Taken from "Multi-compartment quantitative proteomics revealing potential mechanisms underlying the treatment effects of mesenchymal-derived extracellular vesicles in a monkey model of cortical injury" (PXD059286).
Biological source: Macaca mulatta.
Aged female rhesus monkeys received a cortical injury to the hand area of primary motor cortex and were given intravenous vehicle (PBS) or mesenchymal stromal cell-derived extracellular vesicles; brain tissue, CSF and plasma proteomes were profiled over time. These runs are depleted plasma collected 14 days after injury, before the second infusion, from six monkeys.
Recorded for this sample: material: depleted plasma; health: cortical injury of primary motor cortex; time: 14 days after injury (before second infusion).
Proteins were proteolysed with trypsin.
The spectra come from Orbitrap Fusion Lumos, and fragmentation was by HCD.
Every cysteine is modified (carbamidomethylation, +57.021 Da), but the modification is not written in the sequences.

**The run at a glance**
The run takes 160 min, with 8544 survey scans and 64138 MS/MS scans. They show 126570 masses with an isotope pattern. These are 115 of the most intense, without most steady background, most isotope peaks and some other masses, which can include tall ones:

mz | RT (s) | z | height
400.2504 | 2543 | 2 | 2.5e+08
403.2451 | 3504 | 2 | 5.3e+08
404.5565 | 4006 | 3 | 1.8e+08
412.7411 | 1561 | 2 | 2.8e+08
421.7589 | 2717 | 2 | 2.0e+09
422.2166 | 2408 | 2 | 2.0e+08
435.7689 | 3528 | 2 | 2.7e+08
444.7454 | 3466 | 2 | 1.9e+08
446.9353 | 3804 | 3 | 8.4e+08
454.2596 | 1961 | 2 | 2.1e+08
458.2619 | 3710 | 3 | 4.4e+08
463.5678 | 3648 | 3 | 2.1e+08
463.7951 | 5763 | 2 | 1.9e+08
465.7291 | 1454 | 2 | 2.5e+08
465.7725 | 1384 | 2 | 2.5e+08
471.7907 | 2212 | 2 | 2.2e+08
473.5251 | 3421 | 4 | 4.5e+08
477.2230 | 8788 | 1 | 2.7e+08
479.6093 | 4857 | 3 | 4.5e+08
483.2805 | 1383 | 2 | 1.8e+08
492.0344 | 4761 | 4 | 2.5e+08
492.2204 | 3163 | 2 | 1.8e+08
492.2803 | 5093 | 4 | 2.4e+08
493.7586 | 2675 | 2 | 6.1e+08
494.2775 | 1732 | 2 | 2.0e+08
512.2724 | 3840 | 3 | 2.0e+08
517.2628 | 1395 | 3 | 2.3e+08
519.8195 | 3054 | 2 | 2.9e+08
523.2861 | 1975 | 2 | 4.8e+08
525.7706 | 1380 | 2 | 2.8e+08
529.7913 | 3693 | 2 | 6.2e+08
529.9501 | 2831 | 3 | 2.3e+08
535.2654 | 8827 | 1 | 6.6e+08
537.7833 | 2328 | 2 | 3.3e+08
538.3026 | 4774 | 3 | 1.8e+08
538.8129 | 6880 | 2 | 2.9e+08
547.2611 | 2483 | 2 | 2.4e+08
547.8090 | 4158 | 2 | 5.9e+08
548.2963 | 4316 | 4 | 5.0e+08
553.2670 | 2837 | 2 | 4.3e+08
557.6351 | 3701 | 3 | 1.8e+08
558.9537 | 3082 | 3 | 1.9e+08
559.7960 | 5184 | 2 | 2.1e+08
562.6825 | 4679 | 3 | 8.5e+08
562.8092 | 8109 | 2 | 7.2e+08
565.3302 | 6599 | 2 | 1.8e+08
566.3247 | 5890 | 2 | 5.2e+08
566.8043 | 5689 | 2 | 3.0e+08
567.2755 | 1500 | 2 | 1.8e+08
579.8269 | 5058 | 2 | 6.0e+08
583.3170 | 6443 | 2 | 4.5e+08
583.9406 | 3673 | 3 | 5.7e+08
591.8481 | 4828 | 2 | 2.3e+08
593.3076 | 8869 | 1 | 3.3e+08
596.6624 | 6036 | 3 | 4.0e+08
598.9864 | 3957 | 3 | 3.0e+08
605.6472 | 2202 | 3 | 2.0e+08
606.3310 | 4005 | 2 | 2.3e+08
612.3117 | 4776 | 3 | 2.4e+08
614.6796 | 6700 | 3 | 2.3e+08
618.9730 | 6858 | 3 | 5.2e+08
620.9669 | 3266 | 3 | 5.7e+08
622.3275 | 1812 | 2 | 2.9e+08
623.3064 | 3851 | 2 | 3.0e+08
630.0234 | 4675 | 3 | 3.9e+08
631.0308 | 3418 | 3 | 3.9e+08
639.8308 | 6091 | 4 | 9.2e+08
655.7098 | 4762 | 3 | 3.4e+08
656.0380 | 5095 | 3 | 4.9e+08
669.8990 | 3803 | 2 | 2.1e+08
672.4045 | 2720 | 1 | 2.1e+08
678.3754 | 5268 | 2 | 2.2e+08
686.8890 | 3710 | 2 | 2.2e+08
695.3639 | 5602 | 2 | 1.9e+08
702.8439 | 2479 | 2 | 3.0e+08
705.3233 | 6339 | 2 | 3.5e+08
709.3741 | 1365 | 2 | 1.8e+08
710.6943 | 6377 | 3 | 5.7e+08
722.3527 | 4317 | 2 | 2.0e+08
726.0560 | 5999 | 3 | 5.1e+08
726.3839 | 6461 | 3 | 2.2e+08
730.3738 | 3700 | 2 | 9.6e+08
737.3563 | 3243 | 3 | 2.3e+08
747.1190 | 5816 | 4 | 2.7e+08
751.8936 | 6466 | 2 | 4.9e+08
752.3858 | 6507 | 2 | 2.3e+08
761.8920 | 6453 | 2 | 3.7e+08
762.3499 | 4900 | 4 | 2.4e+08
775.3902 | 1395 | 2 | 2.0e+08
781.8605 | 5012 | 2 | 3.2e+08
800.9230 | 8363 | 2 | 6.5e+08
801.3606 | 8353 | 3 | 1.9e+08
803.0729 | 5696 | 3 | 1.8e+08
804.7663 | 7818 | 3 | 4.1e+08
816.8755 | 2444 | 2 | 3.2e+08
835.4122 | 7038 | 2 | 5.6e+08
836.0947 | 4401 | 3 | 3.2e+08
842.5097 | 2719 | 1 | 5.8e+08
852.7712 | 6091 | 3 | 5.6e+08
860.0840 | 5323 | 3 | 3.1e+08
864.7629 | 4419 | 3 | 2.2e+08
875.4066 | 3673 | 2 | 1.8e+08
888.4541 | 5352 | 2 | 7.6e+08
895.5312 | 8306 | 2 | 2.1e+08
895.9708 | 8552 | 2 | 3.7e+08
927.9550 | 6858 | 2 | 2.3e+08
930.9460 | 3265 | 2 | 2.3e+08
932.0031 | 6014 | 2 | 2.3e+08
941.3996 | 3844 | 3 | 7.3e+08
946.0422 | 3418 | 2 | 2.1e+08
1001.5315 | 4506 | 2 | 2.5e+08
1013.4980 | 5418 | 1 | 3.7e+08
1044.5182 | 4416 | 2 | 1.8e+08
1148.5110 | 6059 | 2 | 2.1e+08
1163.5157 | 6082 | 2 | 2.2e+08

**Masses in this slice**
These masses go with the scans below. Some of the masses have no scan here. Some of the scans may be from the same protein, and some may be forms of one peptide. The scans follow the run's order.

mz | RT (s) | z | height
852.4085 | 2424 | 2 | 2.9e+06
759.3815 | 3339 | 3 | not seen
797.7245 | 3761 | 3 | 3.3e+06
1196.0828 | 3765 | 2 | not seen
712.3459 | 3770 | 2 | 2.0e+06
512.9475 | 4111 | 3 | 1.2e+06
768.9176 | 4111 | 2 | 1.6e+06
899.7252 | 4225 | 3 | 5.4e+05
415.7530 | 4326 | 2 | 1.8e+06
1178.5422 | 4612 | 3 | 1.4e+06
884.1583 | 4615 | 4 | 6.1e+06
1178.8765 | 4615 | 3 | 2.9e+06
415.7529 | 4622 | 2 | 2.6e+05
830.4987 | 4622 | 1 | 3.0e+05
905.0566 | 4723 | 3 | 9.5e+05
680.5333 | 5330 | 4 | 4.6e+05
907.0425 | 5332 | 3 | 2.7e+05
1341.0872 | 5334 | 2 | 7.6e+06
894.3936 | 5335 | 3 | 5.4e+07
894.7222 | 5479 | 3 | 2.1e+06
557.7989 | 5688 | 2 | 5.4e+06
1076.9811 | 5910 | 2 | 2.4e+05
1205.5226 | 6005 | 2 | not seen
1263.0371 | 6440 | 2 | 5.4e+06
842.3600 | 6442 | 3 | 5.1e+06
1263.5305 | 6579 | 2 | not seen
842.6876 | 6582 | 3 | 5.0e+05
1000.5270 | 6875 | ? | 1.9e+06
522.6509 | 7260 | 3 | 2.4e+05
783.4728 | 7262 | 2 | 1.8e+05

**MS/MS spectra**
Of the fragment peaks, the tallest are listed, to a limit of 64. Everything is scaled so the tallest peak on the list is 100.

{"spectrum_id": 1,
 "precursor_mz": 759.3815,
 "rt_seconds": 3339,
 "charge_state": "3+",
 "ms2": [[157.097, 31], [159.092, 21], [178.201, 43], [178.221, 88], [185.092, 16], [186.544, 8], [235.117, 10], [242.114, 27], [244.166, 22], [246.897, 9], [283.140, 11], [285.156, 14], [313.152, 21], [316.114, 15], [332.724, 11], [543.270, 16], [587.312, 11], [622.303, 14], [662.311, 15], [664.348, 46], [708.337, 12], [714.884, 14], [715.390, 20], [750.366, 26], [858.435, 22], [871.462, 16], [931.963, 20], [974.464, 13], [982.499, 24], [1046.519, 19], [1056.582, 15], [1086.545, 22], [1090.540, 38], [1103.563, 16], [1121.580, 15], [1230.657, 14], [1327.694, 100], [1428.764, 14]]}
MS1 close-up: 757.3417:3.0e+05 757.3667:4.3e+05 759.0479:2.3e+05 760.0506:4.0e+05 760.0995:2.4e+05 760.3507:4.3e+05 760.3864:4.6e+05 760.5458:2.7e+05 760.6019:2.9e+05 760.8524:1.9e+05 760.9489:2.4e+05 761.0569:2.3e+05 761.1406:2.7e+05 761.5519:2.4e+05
Rank 1: PSGATFTWTPSSGKNAVQQSPK - 99%
From: IGHA*22 (IGHA, A0AA48P8J6)
Ion assignments: y2 = 244.166, y5 = 587.312, y8 = 871.462, y10 = 1056.582, y12 = 1230.657, y13 = 1327.694, y13^2 = 664.348, y14 = 1428.764, y14^2 = 714.884, y16^2 = 858.435, y17^2 = 931.963, y18^2 = 982.499, y20^2 = 1046.519, b2 = 185.092, b3 = 242.114, b4 = 313.152, b7 = 662.311, y5-H2O^2 = 285.156, a2 = 157.097, imm W = 159.092, y14^2 13C = 715.390

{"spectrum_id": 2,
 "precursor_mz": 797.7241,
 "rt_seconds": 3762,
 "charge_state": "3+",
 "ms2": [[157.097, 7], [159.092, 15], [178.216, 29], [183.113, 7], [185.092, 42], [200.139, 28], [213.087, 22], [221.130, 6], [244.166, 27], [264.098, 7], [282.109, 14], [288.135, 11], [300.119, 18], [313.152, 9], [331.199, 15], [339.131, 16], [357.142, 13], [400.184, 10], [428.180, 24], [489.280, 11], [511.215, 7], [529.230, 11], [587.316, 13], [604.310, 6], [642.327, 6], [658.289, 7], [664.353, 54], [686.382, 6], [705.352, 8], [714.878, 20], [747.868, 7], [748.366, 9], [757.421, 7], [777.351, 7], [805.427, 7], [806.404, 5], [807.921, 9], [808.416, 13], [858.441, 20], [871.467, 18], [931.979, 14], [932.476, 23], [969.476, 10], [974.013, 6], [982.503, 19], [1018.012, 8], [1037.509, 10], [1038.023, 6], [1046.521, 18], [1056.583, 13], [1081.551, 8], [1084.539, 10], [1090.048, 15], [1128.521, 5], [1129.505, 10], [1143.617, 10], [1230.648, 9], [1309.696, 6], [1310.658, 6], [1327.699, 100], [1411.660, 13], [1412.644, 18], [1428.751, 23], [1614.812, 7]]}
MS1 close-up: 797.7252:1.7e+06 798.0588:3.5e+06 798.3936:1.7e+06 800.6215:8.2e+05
Relative to scan 1, this peptide measures about 115.03 Da heavier. The peaks in common include scan 1's y13, y13^2, y14, y14^2, y16^2, y17^2, y18^2 and y20^2. Shifted by that mass: that scan's b2 to 300.119 (b3 here), b3 to 357.142 (b4 here), b4 to 428.180 (b5 here), b7 to 777.351 (b8 here).
Rank 1: DPSGATFTWTPSSGKNAVQQSPK - 99%
From: IGHA*22 (IGHA, A0AA48P8J6)
Ion assignments: y2 = 244.166, y3 = 331.199, y5 = 587.316, y6 = 686.382, y7 = 757.421, y8 = 871.467, y10 = 1056.583, y11 = 1143.617, y12 = 1230.648, y13 = 1327.699, y13^2 = 664.353, y14 = 1428.751, y14^2 = 714.878, y15 = 1614.812, y15^2 = 807.921, y16^2 = 858.441, y17^2 = 931.979, y18^2 = 982.503, y19^2 = 1018.012, y20^2 = 1046.521, y21^2 = 1090.048, b2 = 213.087, b3 = 300.119, b4 = 357.142, b5 = 428.180, b6 = 529.230, b8 = 777.351, y3-H2O^2 = 157.097, y4-H2O^2 = 221.130, y13-H2O = 1309.696, y20-NH3^2 = 1038.023, b3-H2O = 282.109, b4-H2O = 339.131, b6-H2O = 511.215, b7-H2O = 658.289, a2 = 185.092, a5 = 400.184, internal TW = 288.135, internal QSP = 313.152, imm W = 159.092, y15^2 13C = 808.416, y17^2 13C = 932.476

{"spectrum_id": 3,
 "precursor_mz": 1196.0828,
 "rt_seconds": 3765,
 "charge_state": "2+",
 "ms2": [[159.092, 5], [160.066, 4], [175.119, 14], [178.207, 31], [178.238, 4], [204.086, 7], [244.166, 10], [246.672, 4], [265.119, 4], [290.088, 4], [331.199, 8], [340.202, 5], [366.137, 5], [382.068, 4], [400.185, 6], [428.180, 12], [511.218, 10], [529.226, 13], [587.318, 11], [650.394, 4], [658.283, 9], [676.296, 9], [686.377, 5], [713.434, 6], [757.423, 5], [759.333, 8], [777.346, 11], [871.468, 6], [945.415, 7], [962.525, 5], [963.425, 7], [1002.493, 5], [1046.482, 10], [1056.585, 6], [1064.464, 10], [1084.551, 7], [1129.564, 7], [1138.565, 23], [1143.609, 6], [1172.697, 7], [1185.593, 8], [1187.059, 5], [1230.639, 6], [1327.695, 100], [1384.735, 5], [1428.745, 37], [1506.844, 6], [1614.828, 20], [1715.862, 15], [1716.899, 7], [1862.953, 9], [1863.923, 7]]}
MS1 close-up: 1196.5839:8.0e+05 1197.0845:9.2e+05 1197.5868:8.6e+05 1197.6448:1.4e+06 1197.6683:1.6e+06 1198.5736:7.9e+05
Same neutral mass as scan 2, in a different charge state and at about the same time. Recurring here: that scan's y7, y8, y10, y11, y12, y13, y14 and y15.
Rank 1: DPSGATFTWTPSSGKNAVQQSPK - 99%
From: IGHA*22 (IGHA, A0AA48P8J6)
Ion assignments: y2 = 244.166, y3 = 331.199, y5 = 587.318, y6 = 686.377, y7 = 757.423, y8 = 871.468, y10 = 1056.585, y11 = 1143.609, y12 = 1230.639, y13 = 1327.695, y14 = 1428.745, y15 = 1614.828, y16 = 1715.862, y17 = 1862.953, y22^2 = 1138.565, b5 = 428.180, b6 = 529.226, b7 = 676.296, b8 = 777.346, b9 = 963.425, b10 = 1064.464, y22-H2O^2 = 1129.564, b6-H2O = 511.218, b7-H2O = 658.283, b8-H2O = 759.333, b9-H2O = 945.415, a5 = 400.185, imm W = 159.092

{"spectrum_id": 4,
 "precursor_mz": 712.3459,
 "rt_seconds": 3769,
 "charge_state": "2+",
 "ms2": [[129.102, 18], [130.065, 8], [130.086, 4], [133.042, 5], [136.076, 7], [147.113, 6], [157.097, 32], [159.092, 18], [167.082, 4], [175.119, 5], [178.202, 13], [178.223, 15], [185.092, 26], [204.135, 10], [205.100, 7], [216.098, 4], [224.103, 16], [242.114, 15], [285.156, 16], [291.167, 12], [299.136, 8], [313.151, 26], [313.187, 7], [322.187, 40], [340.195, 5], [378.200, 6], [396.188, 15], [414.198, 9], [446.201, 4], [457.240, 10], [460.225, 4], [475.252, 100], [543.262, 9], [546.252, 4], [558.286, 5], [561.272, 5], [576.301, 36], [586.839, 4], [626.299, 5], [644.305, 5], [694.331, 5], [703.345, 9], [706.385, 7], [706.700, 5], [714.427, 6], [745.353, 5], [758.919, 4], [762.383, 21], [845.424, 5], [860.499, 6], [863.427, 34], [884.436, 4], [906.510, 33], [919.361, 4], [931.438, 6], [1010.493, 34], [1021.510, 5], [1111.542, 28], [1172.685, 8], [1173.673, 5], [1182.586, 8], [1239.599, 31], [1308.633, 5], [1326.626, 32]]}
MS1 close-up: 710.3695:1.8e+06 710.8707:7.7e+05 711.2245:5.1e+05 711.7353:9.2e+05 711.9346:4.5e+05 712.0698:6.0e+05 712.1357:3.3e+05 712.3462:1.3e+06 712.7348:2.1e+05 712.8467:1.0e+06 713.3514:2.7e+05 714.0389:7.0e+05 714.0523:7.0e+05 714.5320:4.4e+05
Relative to scan 1, this peptide measures about 852.45 Da lighter. Recurring here: scan 1's b2, b3 and b4. Moved by the same mass: scan 1's y10 to 204.135 (y2 here), y13 to 475.252 (y5 here).
Rank 1: PSGATFTWTPSSGK - 99%
From: IGHA*22 (IGHA, A0AA48P8J6)
Ion assignments: y1 = 147.113, y2 = 204.135, y3 = 291.167, y4 = 378.200, y5 = 475.252, y6 = 576.301, y7 = 762.383, y8 = 863.427, y9 = 1010.493, y10 = 1111.542, y11 = 1182.586, y12 = 1239.599, y13 = 1326.626, b2 = 185.092, b3 = 242.114, b4 = 313.151, b5 = 414.198, b6 = 561.272, y1-H2O = 129.102, y1-NH3 = 130.086, y5-H2O = 457.240, y6-H2O = 558.286, y7-NH3 = 745.353, y8-H2O = 845.424, y13-H2O = 1308.633, b2-H2O = 167.082, b3-H2O = 224.103, b5-H2O = 396.188, b6-H2O = 543.262, b7-H2O = 644.305, b9-H2O = 931.438, a2 = 157.097, a4 = 285.156, prec-H2O^2 = 703.345, internal SGA = 216.098, imm W = 159.092

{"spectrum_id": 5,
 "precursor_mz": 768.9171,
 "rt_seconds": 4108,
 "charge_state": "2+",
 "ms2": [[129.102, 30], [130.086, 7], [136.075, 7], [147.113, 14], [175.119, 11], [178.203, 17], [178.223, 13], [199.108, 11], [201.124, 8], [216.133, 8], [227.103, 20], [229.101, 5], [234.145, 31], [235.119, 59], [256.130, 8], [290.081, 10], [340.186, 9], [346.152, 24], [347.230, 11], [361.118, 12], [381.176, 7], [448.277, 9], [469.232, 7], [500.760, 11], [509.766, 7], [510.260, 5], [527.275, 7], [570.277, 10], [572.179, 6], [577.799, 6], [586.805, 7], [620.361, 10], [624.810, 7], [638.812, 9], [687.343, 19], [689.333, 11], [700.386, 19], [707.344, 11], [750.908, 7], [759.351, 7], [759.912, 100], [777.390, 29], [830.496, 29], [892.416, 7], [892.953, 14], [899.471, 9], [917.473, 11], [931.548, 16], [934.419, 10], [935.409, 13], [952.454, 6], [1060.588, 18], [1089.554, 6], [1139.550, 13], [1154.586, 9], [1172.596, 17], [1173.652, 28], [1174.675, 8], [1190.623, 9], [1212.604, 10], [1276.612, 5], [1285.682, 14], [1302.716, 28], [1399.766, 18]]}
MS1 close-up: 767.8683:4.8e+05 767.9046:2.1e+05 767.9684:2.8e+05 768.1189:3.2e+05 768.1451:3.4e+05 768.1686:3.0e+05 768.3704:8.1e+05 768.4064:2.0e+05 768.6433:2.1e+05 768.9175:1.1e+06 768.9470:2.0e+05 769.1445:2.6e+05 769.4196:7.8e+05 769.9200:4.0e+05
Rank 1: HPELETPLTATISK - 99%
From: IGHA*22 (IGHA, A0AA48P8J6)
Ion assignments: y1 = 147.113, y2 = 234.145, y3 = 347.230, y4 = 448.277, y6 = 620.361, y8 = 830.496, y9 = 931.548, y10 = 1060.588, y12 = 1302.716, y13 = 1399.766, y13^2 = 700.386, b2 = 235.119, b6 = 707.344, b8 = 917.473, b9^2 = 509.766, b10 = 1089.554, y1-H2O = 129.102, y1-NH3 = 130.086, y2-H2O = 216.133, b3-H2O = 346.152, b6-H2O = 689.333, b8-H2O = 899.471, b9-H2O^2 = 500.760, b11-H2O = 1172.596, b11-H2O^2 = 586.805, b12-H2O = 1285.682, prec-H2O^2 = 759.912, internal TP = 199.108, internal IS = 201.124, internal PE = 227.103, internal PEL = 340.186, internal PELE = 469.232, internal PELET = 570.277

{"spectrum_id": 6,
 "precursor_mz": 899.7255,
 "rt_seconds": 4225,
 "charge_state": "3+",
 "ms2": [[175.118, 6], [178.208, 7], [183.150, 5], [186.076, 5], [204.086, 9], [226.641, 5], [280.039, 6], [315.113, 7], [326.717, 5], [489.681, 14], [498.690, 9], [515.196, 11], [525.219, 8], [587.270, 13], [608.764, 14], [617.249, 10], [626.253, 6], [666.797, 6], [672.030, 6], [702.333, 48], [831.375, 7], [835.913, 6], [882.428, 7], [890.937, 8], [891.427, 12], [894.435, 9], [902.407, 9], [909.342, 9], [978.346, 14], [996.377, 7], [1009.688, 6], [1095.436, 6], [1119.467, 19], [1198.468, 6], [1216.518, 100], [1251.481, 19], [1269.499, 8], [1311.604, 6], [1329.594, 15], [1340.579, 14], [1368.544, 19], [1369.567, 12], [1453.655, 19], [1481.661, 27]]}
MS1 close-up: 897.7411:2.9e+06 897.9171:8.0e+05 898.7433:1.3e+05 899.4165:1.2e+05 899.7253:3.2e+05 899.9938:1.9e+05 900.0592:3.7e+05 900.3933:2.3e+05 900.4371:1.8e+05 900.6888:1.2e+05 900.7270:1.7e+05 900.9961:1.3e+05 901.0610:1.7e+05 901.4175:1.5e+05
Rank 1: RDPCGCYSVSSVLPGCAEPW[Oxidation]NNR - 65%; else RDPCGCYSVSSVLPGCAEP[Oxidation]WNNR - 10%; else other - 25%
From: IGHA*22 (IGHA, A0AA48P8J6), if the peptide is right
Ion assignments for the leading candidate: y1 = 175.118, y5 = 702.333, y6 = 831.375, y7 = 902.407, y9 = 1119.467, y10 = 1216.518, y10^2 = 608.764, y11 = 1329.594, b7 = 909.342, b8 = 996.377, b8^2 = 498.690, b9 = 1095.436, b11 = 1269.499, b12 = 1368.544, b13 = 1481.661, y4-H2O = 587.270, y11-H2O = 1311.604, b8-H2O = 978.346, b8-H2O^2 = 489.681, b11-H2O = 1251.481, b11-H2O^2 = 626.253, a12 = 1340.579, a13 = 1453.655, internal PCG = 315.113, internal PGCAE = 515.196

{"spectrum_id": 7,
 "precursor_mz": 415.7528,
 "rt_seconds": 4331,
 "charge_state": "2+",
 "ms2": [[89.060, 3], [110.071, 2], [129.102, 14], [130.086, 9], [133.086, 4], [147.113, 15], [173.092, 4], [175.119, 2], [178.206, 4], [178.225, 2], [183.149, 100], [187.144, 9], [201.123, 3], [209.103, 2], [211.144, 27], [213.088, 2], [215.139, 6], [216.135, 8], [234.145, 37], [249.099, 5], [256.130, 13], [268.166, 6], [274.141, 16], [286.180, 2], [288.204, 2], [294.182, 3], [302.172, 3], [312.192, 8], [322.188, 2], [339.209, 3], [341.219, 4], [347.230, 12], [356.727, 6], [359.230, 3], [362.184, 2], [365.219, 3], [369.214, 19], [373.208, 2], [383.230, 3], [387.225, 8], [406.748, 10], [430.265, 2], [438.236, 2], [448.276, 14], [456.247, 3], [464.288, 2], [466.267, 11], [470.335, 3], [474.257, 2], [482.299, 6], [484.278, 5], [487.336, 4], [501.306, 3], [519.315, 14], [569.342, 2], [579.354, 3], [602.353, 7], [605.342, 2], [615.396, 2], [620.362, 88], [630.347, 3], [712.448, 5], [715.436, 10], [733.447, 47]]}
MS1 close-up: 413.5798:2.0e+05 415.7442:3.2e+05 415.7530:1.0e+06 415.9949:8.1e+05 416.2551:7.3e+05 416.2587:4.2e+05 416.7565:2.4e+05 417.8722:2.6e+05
Against scan 5, the neutral mass is about 706.33 Da lighter. Shared peaks include scan 5's y1, y2, y3, y4 and y6. Moved by the same mass: scan 5's b8 to 211.144 (b2 here), b10 to 383.230 (b4 here).
Rank 1: PLTATISK - 99%
From: IGHA*22 (IGHA, A0AA48P8J6)
Ion assignments: y1 = 147.113, y2 = 234.145, y3 = 347.230, y4 = 448.276, y5 = 519.315, y6 = 620.362, y7 = 733.447, b2 = 211.144, b3 = 312.192, b4 = 383.230, b5 = 484.278, y1-H2O = 129.102, y1-NH3 = 130.086, y2-H2O = 216.135, y4-H2O = 430.265, y5-H2O = 501.306, y6-H2O = 602.353, y6-NH3^2 = 302.172, y7-H2O = 715.436, b3-H2O = 294.182, b4-H2O = 365.219, b5-H2O = 466.267, b6-H2O = 579.354, a2 = 183.149, prec-H2O^2 = 406.748, internal TA = 173.092, internal LT-CO = 187.144, internal IS = 201.123, internal LT = 215.139, internal TAT-H2O = 256.130, internal TAT = 274.141, internal ATIS = 373.208, internal LTAT = 387.225

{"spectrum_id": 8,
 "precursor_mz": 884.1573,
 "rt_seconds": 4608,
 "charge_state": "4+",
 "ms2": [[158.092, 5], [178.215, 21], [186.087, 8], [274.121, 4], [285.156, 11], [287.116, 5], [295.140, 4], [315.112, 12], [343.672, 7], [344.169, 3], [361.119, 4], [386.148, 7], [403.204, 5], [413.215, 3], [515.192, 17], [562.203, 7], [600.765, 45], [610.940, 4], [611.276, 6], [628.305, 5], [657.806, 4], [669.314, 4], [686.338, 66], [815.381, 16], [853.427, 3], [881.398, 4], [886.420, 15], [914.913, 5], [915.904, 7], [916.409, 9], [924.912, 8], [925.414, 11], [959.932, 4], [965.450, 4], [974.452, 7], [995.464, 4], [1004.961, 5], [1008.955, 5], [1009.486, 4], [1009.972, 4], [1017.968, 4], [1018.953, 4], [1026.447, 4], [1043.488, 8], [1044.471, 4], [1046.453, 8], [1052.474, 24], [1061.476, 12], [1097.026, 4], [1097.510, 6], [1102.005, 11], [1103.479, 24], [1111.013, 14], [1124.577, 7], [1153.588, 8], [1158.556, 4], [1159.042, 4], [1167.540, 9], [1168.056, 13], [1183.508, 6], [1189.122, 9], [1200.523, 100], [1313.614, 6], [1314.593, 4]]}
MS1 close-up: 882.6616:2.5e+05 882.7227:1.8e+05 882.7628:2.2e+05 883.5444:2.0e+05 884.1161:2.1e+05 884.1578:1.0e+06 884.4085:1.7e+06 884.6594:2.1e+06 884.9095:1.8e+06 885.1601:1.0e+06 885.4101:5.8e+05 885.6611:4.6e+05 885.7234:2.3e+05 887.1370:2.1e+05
Rank 1: NAVQQSPKRDPCGCYSVSSVLPGCAEPWNNR - 99%
From: IGHA*22 (IGHA, A0AA48P8J6)
Ion assignments: y3 = 403.204, y4^2 = 295.140, y5 = 686.338, y5^2 = 343.672, y6 = 815.381, y7 = 886.420, y8 = 1046.453, y9 = 1103.479, y10 = 1200.523, y10^2 = 600.765, y11 = 1313.614, b2 = 186.087, b3 = 285.156, b4 = 413.215, b6 = 628.305, b10 = 1124.577, b15^2 = 881.398, b16^2 = 924.912, b17^2 = 974.452, b18^2 = 1017.968, b19^2 = 1061.476, b20^2 = 1111.013, b21^2 = 1167.540, b28^3 = 1044.471, y5-NH3 = 669.314, y10-NH3 = 1183.508, y17-NH3^2 = 959.932, b6-NH3 = 611.276, b16-H2O^2 = 915.904, b16-NH3^2 = 916.409, b17-H2O^2 = 965.450, b18-H2O^2 = 1008.955, b19-H2O^2 = 1052.474, b20-H2O^2 = 1102.005, b21-H2O^2 = 1158.556, b21-NH3^2 = 1159.042, a2 = 158.092, internal PCG = 315.112, internal CAE = 361.119, internal PGCA = 386.148, internal PGCAE = 515.192, b16^2 13C = 925.414

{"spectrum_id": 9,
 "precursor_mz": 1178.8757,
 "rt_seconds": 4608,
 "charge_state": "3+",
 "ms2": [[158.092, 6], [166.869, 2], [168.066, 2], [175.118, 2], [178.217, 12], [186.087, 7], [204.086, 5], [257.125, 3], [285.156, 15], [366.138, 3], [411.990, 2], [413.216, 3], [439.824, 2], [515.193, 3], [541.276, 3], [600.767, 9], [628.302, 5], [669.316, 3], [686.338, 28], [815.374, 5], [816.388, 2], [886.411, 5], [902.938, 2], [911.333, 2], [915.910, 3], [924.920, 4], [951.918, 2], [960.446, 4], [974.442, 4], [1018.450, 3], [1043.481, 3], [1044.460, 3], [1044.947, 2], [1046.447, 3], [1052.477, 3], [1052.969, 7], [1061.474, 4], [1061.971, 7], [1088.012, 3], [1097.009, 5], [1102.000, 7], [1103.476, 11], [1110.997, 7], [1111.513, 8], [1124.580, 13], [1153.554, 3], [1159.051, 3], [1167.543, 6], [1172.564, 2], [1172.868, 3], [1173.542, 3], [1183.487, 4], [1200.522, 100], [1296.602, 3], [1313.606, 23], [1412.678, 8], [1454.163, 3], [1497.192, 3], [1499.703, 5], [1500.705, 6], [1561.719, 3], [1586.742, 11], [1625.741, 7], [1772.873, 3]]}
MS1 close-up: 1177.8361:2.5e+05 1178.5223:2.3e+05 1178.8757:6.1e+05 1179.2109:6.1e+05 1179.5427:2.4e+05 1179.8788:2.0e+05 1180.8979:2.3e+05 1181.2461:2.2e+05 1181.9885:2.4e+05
Rank 1: NAVQQSPKRDPCGCYSVSSVLPGCAEPWNNR at M+1 - 99%
From: IGHA*22 (IGHA, A0AA48P8J6)
Ion assignments: y1 = 175.118, y5 = 686.338, y6 = 815.374, y7 = 886.411, y8 = 1046.447, y9 = 1103.476, y10 = 1200.522, y10^2 = 600.767, y11 = 1313.606, y12 = 1412.678, y13 = 1499.703, y14 = 1586.742, y26^2 = 1497.192, b2 = 186.087, b3 = 285.156, b4 = 413.216, b5 = 541.276, b6 = 628.302, b10 = 1124.580, b16^2 = 924.920, b17^2 = 974.442, b19^2 = 1061.474, b20^2 = 1110.997, b21^2 = 1167.543, y5-NH3 = 669.316, y10-NH3 = 1183.487, y11-NH3 = 1296.602, b16-H2O^2 = 915.910, b19-H2O^2 = 1052.477, b19-NH3^2 = 1052.969, b20-H2O^2 = 1102.000, b21-NH3^2 = 1159.051, a2 = 158.092, prec-NH3^3 = 1172.868, internal QQ = 257.125, internal PGCAE = 515.193, b19^2 13C = 1061.971, y13 13C = 1500.705

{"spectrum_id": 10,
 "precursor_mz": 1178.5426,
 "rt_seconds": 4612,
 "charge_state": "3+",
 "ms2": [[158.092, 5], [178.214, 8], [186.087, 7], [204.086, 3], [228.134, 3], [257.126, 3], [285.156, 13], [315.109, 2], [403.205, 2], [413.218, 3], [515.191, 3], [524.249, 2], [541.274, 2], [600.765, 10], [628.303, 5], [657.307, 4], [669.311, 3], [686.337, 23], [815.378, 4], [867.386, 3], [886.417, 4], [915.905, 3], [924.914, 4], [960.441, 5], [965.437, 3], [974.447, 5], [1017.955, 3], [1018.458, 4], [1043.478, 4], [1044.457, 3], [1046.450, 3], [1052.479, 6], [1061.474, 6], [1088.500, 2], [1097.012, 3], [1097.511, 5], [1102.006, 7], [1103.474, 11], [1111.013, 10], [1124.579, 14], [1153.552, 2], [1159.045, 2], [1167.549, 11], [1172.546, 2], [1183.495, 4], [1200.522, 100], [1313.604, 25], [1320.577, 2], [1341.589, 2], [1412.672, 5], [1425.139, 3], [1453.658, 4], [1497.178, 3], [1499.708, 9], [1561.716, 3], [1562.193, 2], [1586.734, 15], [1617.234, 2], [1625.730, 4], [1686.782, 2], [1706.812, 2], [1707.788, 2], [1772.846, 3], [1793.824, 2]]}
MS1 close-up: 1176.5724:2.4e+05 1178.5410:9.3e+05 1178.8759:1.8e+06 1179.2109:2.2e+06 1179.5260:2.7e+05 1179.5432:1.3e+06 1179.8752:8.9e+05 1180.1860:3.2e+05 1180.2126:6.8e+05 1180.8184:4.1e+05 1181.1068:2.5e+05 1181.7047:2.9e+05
The same neutral mass as scan 8, in a different charge state and at about the same time. Recurring here: that scan's y5, y6, y7, y8, y9, y10, y10^2 and y11.
Rank 1: NAVQQSPKRDPCGCYSVSSVLPGCAEPWNNR - 99%
From: IGHA*22 (IGHA, A0AA48P8J6)
Ion assignments: y3 = 403.205, y5 = 686.337, y6 = 815.378, y7 = 886.417, y8 = 1046.450, y9 = 1103.474, y10 = 1200.522, y10^2 = 600.765, y11 = 1313.604, y11^2 = 657.307, y12 = 1412.672, y13 = 1499.708, y14 = 1586.734, y16 = 1772.846, y25^2 = 1453.658, y26^2 = 1497.178, b2 = 186.087, b3 = 285.156, b4 = 413.218, b5 = 541.274, b6 = 628.303, b10 = 1124.579, b16^2 = 924.914, b17^2 = 974.447, b18^2 = 1017.955, b19^2 = 1061.474, b20^2 = 1111.013, b21^2 = 1167.549, y5-NH3 = 669.311, y10-NH3 = 1183.495, b5-NH3 = 524.249, b16-H2O^2 = 915.905, b17-H2O^2 = 965.437, b19-H2O^2 = 1052.479, b20-H2O^2 = 1102.006, b21-NH3^2 = 1159.045, a2 = 158.092, prec-H2O^3 = 1172.546, internal VQ = 228.134, internal QQ = 257.126, internal PGCAE = 515.191, b18^2 13C = 1018.458

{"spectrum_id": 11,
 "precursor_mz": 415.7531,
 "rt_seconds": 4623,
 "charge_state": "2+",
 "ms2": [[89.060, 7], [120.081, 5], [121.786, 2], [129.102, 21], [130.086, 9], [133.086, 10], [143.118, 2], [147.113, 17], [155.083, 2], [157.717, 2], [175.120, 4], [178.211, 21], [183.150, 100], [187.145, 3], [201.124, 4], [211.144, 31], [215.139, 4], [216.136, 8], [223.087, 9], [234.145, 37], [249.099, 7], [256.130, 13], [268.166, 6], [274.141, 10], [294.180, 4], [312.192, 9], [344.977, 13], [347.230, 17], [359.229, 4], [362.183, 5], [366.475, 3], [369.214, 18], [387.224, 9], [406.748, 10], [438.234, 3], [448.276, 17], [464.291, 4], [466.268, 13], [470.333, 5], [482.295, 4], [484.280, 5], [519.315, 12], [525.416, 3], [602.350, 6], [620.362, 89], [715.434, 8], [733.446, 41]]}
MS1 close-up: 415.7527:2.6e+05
The same precursor as scan 7, but 5 min later. Recurring here: scan 7's b5, y1, y2, y3, y4, y5, y6 and y7.
Rank 1: PLTATISK - 99%
From: IGHA*22 (IGHA, A0AA48P8J6)
Ion assignments: y1 = 147.113, y2 = 234.145, y3 = 347.230, y4 = 448.276, y5 = 519.315, y6 = 620.362, y7 = 733.446, b2 = 211.144, b3 = 312.192, b5 = 484.280, y1-H2O = 129.102, y1-NH3 = 130.086, y2-H2O = 216.136, y6-H2O = 602.350, y7-H2O = 715.434, b3-H2O = 294.180, b5-H2O = 466.268, a2 = 183.150, prec-H2O^2 = 406.748, internal LT-CO = 187.145, internal IS = 201.124, internal LT = 215.139, internal TAT-H2O = 256.130, internal TAT = 274.141, internal LTAT = 387.224

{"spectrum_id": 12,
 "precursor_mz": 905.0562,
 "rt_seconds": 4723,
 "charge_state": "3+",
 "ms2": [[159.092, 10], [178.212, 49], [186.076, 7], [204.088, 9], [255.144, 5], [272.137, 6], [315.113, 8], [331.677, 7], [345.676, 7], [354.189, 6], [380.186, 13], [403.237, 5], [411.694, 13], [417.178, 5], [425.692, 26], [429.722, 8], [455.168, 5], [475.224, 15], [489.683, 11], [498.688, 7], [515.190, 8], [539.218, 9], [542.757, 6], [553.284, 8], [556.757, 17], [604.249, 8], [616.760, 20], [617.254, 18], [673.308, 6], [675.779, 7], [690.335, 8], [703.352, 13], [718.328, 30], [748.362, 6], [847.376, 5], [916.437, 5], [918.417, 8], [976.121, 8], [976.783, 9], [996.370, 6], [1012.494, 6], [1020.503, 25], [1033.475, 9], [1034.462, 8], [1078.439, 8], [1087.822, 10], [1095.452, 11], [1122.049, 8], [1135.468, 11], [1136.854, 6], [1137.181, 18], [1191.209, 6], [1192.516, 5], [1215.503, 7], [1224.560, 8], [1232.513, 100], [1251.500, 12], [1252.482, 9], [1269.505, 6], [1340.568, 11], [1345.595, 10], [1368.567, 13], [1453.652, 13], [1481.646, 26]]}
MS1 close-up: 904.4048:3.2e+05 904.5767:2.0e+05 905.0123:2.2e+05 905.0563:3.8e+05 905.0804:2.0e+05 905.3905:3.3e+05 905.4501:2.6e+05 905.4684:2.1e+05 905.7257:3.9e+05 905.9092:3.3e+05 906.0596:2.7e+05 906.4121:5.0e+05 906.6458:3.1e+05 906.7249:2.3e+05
Rank 1: RDPCGCYSVSSVLPGCAEPW[Dioxidation]NNR - 85%; else other - 15%
From: IGHA*22 (IGHA, A0AA48P8J6)
Ion assignments: y5 = 718.328, y6 = 847.376, y7 = 918.417, y8 = 1078.439, y9 = 1135.468, y10 = 1232.513, y10^2 = 616.760, y11 = 1345.595, y11^2 = 673.308, b2 = 272.137, b7^2 = 455.168, b8 = 996.370, b8^2 = 498.688, b9 = 1095.452, b11 = 1269.505, b12 = 1368.567, b13 = 1481.646, y4-NH3 = 604.249, y10-NH3 = 1215.503, b8-H2O^2 = 489.683, b9-H2O^2 = 539.218, b11-H2O = 1251.500, b11-NH3 = 1252.482, b12-H2O^2 = 675.779, a12 = 1340.568, a13 = 1453.652, internal PCG = 315.113, internal PGCAE = 515.190, imm W = 159.092

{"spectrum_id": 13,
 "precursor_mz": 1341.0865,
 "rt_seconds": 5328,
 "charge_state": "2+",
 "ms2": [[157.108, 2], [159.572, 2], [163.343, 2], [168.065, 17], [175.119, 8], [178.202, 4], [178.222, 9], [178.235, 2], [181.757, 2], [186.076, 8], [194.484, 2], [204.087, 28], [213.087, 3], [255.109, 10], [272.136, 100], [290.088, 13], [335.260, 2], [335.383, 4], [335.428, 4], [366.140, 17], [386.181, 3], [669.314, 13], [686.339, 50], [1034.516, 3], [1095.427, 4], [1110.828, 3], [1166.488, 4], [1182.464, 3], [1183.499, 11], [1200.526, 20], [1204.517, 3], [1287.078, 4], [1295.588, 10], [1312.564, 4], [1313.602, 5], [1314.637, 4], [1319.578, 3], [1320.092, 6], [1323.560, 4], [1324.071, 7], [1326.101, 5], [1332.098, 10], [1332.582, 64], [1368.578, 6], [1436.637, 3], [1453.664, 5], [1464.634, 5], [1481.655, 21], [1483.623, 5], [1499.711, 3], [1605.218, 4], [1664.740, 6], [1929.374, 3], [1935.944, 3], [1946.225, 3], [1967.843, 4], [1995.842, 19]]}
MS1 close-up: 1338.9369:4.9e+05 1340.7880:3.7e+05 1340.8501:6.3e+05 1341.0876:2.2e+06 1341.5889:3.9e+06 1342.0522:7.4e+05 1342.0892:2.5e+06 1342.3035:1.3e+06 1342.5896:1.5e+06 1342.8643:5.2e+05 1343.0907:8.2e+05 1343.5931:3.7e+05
Relative to scan 12, the neutral mass is about 31.99 Da lighter. The peaks in common include that scan's b2, b12 and b13. Moved by the same mass: scan 12's y5 to 686.339, y10 to 1200.526, y11 to 1313.602.
Rank 1: RDPCGCYSVSSVLPGCAEPWNNR - 90%
From: IGHA*22 (IGHA, A0AA48P8J6)
Ion assignments: y1 = 175.119, y5 = 686.339, y10 = 1200.526, y11 = 1313.602, y13 = 1499.711, b2 = 272.136, b10 = 1182.464, b12 = 1368.578, b13 = 1481.655, b18 = 1995.842, y1-H2O = 157.108, y3-NH3 = 386.181, y5-NH3 = 669.314, y10-NH3 = 1183.499, y11-H2O = 1295.588, b2-NH3 = 255.109, b13-NH3 = 1464.634, a13 = 1453.664, a18 = 1967.843, prec-NH3^2 = 1332.582, internal DP = 213.087

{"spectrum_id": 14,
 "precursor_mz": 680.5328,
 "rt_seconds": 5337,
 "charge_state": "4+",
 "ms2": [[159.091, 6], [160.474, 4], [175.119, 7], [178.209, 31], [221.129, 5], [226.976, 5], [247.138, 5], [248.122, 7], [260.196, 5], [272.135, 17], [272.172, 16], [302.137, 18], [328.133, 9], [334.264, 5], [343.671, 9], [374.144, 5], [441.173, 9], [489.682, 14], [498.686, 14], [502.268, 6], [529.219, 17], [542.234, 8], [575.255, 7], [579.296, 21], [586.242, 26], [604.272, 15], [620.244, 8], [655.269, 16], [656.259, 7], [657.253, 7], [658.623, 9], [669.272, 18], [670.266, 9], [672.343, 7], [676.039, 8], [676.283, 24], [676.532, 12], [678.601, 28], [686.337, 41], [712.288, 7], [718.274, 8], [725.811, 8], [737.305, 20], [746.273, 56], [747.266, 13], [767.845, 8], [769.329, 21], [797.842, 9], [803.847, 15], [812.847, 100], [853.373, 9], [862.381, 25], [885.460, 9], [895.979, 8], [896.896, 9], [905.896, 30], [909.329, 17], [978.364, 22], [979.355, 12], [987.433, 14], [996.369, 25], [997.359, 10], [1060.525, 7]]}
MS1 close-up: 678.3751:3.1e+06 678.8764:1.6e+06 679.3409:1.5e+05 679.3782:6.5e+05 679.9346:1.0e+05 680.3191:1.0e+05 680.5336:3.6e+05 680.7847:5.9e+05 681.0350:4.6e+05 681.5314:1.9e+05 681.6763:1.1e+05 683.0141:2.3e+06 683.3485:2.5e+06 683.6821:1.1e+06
Relative to scan 13, the neutral mass is about 37.94 Da heavier. The peaks in common include that scan's b2, y1 and y5.
Rank 1: RDPCGCYSVSSVLPGCAEPWNNR and a calcium ion in place of two protons (+37.947 Da), position not fixed by the fragments - 90%
From: IGHA*22 (IGHA, A0AA48P8J6)
Ion assignments: y1 = 175.119, y5 = 686.337, y5^2 = 343.671, y11^2 = 676.283, y12^2 = 725.811, y13^2 = 769.329, y14^2 = 812.847, y15^2 = 862.381, y16^2 = 905.896, y17^2 = 987.433, b2 = 272.135, b4 = 529.219, b5 = 586.242, b6 = 746.273, b7 = 909.329, b8 = 996.369, b8^2 = 498.686, y14-H2O^2 = 803.847, y15-H2O^2 = 853.373, y16-H2O^2 = 896.896, b8-H2O = 978.364, b8-H2O^2 = 489.682, a6 = 718.274, imm W = 159.091

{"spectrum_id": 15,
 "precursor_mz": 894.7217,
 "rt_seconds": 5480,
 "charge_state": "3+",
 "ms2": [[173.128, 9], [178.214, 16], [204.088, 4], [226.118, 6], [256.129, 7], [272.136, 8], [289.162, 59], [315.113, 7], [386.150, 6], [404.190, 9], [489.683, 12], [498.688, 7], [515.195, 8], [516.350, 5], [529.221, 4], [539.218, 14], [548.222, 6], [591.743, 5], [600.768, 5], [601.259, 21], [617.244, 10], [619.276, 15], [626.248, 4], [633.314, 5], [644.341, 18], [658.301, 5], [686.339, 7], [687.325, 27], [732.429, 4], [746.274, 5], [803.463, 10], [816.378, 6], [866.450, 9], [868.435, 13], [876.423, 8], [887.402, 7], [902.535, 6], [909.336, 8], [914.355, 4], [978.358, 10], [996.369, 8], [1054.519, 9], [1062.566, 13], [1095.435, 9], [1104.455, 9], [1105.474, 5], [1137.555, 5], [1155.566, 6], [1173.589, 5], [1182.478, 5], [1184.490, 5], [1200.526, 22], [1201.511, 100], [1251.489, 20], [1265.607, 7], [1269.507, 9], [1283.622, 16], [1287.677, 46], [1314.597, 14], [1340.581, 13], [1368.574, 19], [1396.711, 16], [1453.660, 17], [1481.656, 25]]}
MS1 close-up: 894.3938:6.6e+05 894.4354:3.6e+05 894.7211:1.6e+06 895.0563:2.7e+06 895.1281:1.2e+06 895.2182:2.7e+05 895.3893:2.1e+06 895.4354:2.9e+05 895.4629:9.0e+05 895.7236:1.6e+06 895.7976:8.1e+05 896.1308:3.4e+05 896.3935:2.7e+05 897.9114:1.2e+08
Compared with scan 13, the neutral mass is about 0.98 Da heavier. The peaks in common include scan 13's b2, b10, b12 and b13. Shifted by that mass: scan 13's y5 to 687.325, y10 to 1201.511, y11 to 1314.597.
Rank 1: RDPCGCYSVSSVLPGCAEPWN[Deamidated]NR - 98%
From: IGHA*22 (IGHA, A0AA48P8J6)
Ion assignments: y2 = 289.162, y3 = 404.190, y5 = 687.325, y7 = 887.402, y9 = 1104.455, y10 = 1201.511, y10^2 = 601.259, y11 = 1314.597, b2 = 272.136, b4 = 529.221, b6 = 746.274, b7 = 909.336, b8 = 996.369, b8^2 = 498.688, b9 = 1095.435, b9^2 = 548.222, b10 = 1182.478, b10^2 = 591.743, b11 = 1269.507, b12 = 1368.574, b13 = 1481.656, y10-NH3 = 1184.490, b8-H2O = 978.358, b8-H2O^2 = 489.683, b9-H2O^2 = 539.218, b11-H2O = 1251.489, b11-H2O^2 = 626.248, a12 = 1340.581, a13 = 1453.660, internal PCG = 315.113, internal PGCA = 386.150, internal PGCAE = 515.195

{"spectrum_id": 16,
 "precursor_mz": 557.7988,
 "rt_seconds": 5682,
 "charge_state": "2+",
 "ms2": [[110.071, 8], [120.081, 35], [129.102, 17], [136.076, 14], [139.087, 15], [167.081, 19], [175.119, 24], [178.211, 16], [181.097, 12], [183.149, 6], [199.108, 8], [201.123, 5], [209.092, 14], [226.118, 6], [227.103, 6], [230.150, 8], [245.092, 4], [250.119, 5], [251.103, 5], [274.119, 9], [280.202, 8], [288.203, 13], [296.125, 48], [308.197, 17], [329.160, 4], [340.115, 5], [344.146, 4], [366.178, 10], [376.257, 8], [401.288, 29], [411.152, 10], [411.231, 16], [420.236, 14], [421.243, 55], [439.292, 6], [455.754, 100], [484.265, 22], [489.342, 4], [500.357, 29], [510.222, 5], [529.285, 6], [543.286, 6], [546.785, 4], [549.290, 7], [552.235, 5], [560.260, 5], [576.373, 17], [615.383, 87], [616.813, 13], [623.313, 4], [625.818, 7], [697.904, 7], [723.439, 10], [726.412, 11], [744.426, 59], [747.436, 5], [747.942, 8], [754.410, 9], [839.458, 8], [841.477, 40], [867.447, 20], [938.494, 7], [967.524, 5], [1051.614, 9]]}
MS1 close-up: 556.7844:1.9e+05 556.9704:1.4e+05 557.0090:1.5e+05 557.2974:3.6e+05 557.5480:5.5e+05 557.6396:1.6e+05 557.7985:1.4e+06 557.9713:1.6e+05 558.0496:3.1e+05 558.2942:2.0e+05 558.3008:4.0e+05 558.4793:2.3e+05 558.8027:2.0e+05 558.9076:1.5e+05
Rank 1: GFS[Dehydrated]PEDVLIR - 90%
From: IGHA*22 (IGHA, A0AA48P8J6)
Ion assignments: y1 = 175.119, y2 = 288.203, y3 = 401.288, y4 = 500.357, y5 = 615.383, y5^2 = 308.197, y6 = 744.426, y7 = 841.477, y7^2 = 421.243, y8^2 = 455.754, y9^2 = 529.285, b3 = 274.119, y6-H2O = 726.412, prec-NH3^2 = 549.290, internal S[Dehydrated]P-CO = 139.087, internal S[Dehydrated]P = 167.081, internal PE-CO = 199.108, internal PE-H2O = 209.092, internal PE = 227.103, internal S[Dehydrated]PE = 296.125, internal EDV = 344.146, internal S[Dehydrated]PED = 411.152, imm F = 120.081

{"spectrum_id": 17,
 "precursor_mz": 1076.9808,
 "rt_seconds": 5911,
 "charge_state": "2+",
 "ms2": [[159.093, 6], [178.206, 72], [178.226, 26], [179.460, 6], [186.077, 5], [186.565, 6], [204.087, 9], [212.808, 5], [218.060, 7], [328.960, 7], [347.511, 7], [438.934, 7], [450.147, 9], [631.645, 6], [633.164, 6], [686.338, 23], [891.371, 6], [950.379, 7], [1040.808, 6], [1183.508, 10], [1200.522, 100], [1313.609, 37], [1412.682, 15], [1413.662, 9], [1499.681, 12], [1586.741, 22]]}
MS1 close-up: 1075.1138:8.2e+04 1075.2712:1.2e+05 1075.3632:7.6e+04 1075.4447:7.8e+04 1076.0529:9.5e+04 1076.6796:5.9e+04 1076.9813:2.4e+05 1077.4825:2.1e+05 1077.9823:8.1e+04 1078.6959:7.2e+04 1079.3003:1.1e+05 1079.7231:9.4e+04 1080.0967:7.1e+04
Compared with scan 13, this peptide measures about 528.21 Da lighter. Recurring here: scan 13's y5, y10 and y11.
Rank 1: GCYSVSSVLPGCAEPWNNR - 90%
From: IGHA*22 (IGHA, A0AA48P8J6)
Ion assignments: y5 = 686.338, y10 = 1200.522, y11 = 1313.609, y12 = 1412.682, y14 = 1586.741, b2 = 218.060, y10-NH3 = 1183.508, b4-H2O = 450.147, imm W = 159.093

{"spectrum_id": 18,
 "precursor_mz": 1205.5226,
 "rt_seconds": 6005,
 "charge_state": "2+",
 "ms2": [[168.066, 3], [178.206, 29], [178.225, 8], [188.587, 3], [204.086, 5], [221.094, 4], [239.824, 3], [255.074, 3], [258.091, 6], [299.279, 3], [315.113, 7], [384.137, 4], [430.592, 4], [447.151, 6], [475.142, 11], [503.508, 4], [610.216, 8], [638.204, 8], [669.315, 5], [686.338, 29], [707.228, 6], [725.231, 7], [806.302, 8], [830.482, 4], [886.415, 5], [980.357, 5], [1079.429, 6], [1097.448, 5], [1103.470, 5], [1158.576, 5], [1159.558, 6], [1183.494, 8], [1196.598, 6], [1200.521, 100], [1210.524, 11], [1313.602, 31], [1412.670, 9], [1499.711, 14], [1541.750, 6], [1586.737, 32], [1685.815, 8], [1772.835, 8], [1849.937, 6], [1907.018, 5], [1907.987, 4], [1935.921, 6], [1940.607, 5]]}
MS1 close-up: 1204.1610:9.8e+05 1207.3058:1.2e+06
Compared with scan 17, this peptide measures about 257.08 Da heavier. The peaks in common include that scan's y5, y10, y11, y12 and y14. Shifted by that mass: scan 17's b2 to 475.142 (b4 here).
Rank 1: PCGCYSVSSVLPGCAEPWNNR - 99%
From: IGHA*22 (IGHA, A0AA48P8J6)
Ion assignments: y5 = 686.338, y7 = 886.415, y9 = 1103.470, y10 = 1200.521, y11 = 1313.602, y12 = 1412.670, y13 = 1499.711, y14 = 1586.737, y15 = 1685.815, y16 = 1772.835, y17 = 1935.921, b2 = 258.091, b3 = 315.113, b4 = 475.142, b5 = 638.204, b6 = 725.231, b10 = 1097.448, b11 = 1210.524, y5-NH3 = 669.315, y10-NH3 = 1183.494, b6-H2O = 707.228, b7-H2O = 806.302, b9-H2O = 980.357, b10-H2O = 1079.429, a4 = 447.151

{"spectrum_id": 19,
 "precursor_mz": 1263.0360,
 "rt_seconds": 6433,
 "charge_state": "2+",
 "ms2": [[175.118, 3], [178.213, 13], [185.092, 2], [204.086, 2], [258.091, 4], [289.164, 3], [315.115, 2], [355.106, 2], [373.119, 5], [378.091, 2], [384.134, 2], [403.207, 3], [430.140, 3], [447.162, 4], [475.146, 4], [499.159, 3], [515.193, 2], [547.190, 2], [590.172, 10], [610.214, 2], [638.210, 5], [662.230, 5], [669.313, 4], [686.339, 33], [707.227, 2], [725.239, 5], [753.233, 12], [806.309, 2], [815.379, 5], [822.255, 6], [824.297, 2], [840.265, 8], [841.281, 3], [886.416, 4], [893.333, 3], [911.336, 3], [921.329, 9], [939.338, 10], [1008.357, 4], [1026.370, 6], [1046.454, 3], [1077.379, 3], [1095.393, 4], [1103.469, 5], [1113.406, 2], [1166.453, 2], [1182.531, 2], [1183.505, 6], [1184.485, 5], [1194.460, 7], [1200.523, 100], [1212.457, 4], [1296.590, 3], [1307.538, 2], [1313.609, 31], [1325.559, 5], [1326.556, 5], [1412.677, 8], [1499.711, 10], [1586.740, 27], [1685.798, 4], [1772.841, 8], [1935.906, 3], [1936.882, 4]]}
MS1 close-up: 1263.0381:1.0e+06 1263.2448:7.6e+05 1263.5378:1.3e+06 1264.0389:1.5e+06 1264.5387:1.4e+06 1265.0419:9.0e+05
Relative to scan 18, this peptide measures about 115.03 Da heavier. Recurring here: scan 18's y10, y11, y12, y13, y14, y15, y16 and y17. Moved by the same mass: scan 18's b2 to 373.119 (b3 here), b3 to 430.140 (b4 here), b4 to 590.172 (b5 here), b5 to 753.233 (b6 here), b6 to 840.265 (b7 here).
Rank 1: DPCGCYSVSSVLPGCAEPWNNR - 99%
From: IGHA*22 (IGHA, A0AA48P8J6)
Ion assignments: y1 = 175.118, y2 = 289.164, y3 = 403.207, y5 = 686.339, y6 = 815.379, y7 = 886.416, y8 = 1046.454, y9 = 1103.469, y10 = 1200.523, y11 = 1313.609, y12 = 1412.677, y13 = 1499.711, y14 = 1586.740, y15 = 1685.798, y16 = 1772.841, y17 = 1935.906, b3 = 373.119, b4 = 430.140, b5 = 590.172, b6 = 753.233, b7 = 840.265, b8 = 939.338, b9 = 1026.370, b10 = 1113.406, b11 = 1212.457, b12 = 1325.559, y5-NH3 = 669.313, y10-NH3 = 1183.505, y11-NH3 = 1296.590, b3-H2O = 355.106, b7-H2O = 822.255, b8-H2O = 921.329, b9-H2O = 1008.357, b10-H2O = 1095.393, b11-H2O = 1194.460, b12-H2O = 1307.538, a2 = 185.092, a6 = 725.239, a8 = 911.336, internal PC = 258.091, internal PCG = 315.115, internal CGC = 378.091, internal PCGC = 475.146, internal PGCAE = 515.193, internal PCGCY = 638.210, b12 13C = 1326.556

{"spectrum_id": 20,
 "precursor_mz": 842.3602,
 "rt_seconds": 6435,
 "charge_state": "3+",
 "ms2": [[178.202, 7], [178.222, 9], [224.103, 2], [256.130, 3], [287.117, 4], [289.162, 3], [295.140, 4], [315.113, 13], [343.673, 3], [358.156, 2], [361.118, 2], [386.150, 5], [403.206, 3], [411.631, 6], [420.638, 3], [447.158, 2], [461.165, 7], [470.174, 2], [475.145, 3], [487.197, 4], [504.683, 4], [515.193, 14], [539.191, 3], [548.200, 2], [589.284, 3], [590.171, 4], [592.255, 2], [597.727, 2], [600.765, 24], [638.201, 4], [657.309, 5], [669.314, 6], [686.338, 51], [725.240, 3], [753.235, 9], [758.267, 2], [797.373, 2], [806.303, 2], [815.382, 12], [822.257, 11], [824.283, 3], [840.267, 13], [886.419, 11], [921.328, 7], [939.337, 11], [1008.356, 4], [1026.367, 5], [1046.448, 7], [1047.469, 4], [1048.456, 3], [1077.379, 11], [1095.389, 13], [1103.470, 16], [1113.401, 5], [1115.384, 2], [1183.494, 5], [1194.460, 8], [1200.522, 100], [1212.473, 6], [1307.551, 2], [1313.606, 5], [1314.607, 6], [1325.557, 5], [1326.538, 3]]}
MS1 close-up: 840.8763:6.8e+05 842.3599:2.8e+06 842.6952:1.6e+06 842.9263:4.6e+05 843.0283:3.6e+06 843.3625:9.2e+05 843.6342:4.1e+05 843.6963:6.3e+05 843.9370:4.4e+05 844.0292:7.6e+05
Same neutral mass as scan 19, in a different charge state and at about the same time. Recurring here: scan 19's y3, y5, y6, y7, y8, y9, y10 and y11.
Rank 1: DPCGCYSVSSVLPGCAEPWNNR - 98%
From: IGHA*22 (IGHA, A0AA48P8J6)
Ion assignments: y2 = 289.162, y3 = 403.206, y4 = 589.284, y5 = 686.338, y5^2 = 343.673, y6 = 815.382, y7 = 886.419, y8 = 1046.448, y9 = 1103.470, y10 = 1200.522, y10^2 = 600.765, y11 = 1313.606, y11^2 = 657.309, b5 = 590.171, b6 = 753.235, b7 = 840.267, b8 = 939.337, b9 = 1026.367, b10 = 1113.401, b11 = 1212.473, b12 = 1325.557, y5-NH3 = 669.314, y6-H2O = 797.373, y10-NH3 = 1183.494, y10-NH3^2 = 592.255, b7-H2O = 822.257, b8-H2O = 921.328, b9-H2O = 1008.356, b10-H2O = 1095.389, b11-H2O = 1194.460, b12-H2O = 1307.551, a6 = 725.240, internal PCG = 315.113, internal CAE = 361.118, internal PGCA = 386.150, internal PCGC = 475.145, internal PGCAE = 515.193, y11 13C = 1314.607

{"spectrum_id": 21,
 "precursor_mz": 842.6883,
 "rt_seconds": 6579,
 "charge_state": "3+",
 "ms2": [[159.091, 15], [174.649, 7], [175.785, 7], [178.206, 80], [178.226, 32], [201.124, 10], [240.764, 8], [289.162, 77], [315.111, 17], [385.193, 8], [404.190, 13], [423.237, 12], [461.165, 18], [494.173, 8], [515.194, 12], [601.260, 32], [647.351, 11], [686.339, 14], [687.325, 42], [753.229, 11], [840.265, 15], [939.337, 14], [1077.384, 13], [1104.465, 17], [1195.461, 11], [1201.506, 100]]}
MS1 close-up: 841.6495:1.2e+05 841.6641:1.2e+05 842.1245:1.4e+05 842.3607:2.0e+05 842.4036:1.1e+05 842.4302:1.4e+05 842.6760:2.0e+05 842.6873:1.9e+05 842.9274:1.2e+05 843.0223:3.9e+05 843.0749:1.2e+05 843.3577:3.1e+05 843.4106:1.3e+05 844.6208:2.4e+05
Relative to scan 20, this peptide measures about 0.98 Da heavier. Recurring here: scan 20's b6, b7, b8 and y2. Shifted by that mass, divided by the ion's charge: scan 20's y3 to 404.190, y5 to 687.325, y9 to 1104.465, y10 to 1201.506, y10^2 to 601.260.
Rank 1: DPCGCYSVSSVLPGCAEPWN[Deamidated]NR - 85%; else other - 15%
From: IGHA*22 (IGHA, A0AA48P8J6)
Ion assignments: y2 = 289.162, y3 = 404.190, y5 = 687.325, y9 = 1104.465, y10 = 1201.506, y10^2 = 601.260, b6 = 753.229, b7 = 840.265, b8 = 939.337, internal PCG = 315.111, internal PGCAE = 515.194, imm W = 159.091

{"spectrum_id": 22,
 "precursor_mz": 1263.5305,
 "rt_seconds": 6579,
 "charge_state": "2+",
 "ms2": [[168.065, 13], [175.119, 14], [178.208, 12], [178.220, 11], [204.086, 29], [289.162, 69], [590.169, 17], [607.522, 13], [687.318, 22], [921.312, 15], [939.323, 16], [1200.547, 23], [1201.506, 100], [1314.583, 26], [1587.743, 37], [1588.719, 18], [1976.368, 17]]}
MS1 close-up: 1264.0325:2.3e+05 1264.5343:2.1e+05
Same neutral mass as scan 21, in a different charge state and at about the same time. The peaks in common include scan 21's b8, y2, y5 and y10.
Rank 1: DPCGCYSVSSVLPGCAEPWN[Deamidated]NR - 85%; else other - 15%
From: IGHA*22 (IGHA, A0AA48P8J6)
Ion assignments: y1 = 175.119, y2 = 289.162, y5 = 687.318, y10 = 1201.506, y11 = 1314.583, y14 = 1587.743, b5 = 590.169, b8 = 939.323, b8-H2O = 921.312

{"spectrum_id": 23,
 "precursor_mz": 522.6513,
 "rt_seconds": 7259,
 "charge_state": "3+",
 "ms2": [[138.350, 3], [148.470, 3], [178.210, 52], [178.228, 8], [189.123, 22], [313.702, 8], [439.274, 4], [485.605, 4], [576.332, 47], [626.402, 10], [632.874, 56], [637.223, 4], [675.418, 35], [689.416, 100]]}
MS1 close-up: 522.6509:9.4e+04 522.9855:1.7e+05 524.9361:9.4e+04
Rank 1: LSLRRPALEDLLLG - 90%
From: IGHA*22 (IGHA, A0AA48P8J6)
Ion assignments: y2 = 189.123, b10^2 = 576.332, b11^2 = 632.874, b12^2 = 689.416

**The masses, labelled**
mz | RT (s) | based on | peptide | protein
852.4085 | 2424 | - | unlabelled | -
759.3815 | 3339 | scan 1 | PSGATFTWTPSSGKNAVQQSPK | IGHA
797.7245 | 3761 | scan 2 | DPSGATFTWTPSSGKNAVQQSPK | IGHA
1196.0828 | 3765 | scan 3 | DPSGATFTWTPSSGKNAVQQSPK | IGHA
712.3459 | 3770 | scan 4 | PSGATFTWTPSSGK | IGHA
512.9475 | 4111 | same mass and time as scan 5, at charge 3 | HPELETPLTATISK | IGHA
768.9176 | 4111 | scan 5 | HPELETPLTATISK | IGHA
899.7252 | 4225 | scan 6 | RDPCGCYSVSSVLPGCAEPW[Oxidation]NNR (uncertain) | IGHA, if the peptide is right
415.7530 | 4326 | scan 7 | PLTATISK | IGHA
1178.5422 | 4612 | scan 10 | NAVQQSPKRDPCGCYSVSSVLPGCAEPWNNR | IGHA
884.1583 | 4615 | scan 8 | NAVQQSPKRDPCGCYSVSSVLPGCAEPWNNR | IGHA
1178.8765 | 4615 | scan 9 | NAVQQSPKRDPCGCYSVSSVLPGCAEPWNNR at M+1 | IGHA
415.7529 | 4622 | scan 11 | PLTATISK | IGHA
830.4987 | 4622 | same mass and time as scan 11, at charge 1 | PLTATISK | IGHA
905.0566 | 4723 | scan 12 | RDPCGCYSVSSVLPGCAEPW[Dioxidation]NNR | IGHA
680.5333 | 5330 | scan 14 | RDPCGCYSVSSVLPGCAEPWNNR, carrying a calcium ion in place of two protons (+37.947 Da) at an undetermined site | IGHA
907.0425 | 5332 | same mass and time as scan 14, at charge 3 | RDPCGCYSVSSVLPGCAEPWNNR + a calcium ion in place of two protons (+37.947 Da) (site open) | IGHA
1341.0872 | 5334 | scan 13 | RDPCGCYSVSSVLPGCAEPWNNR | IGHA
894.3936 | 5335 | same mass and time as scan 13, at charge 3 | RDPCGCYSVSSVLPGCAEPWNNR | IGHA
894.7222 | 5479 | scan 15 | RDPCGCYSVSSVLPGCAEPWN[Deamidated]NR | IGHA
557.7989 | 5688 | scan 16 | GFS[Dehydrated]PEDVLIR | IGHA
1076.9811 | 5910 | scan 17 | GCYSVSSVLPGCAEPWNNR | IGHA
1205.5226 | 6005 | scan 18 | PCGCYSVSSVLPGCAEPWNNR | IGHA
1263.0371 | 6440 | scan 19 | DPCGCYSVSSVLPGCAEPWNNR | IGHA
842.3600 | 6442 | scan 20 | DPCGCYSVSSVLPGCAEPWNNR | IGHA
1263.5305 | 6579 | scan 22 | DPCGCYSVSSVLPGCAEPWN[Deamidated]NR | IGHA
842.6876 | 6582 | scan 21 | DPCGCYSVSSVLPGCAEPWN[Deamidated]NR | IGHA
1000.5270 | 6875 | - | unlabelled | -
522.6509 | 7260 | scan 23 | LSLRRPALEDLLLG | IGHA
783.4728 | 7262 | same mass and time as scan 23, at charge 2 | LSLRRPALEDLLLG | IGHA

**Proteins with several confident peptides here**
- Scans 1, 2, 3, 4, 5, 7, 8, 9, 10, 11, 12, 13, 14, 15, 16, 17, 18, 19, 20, 21, 22 and 23: 12 peptides of IGHA*22 (IGHA, A0AA48P8J6). These scans cover residues 115-128, 142-187, 196-209 and 242-251 of its 341 residues. Scan 6 may belong here too.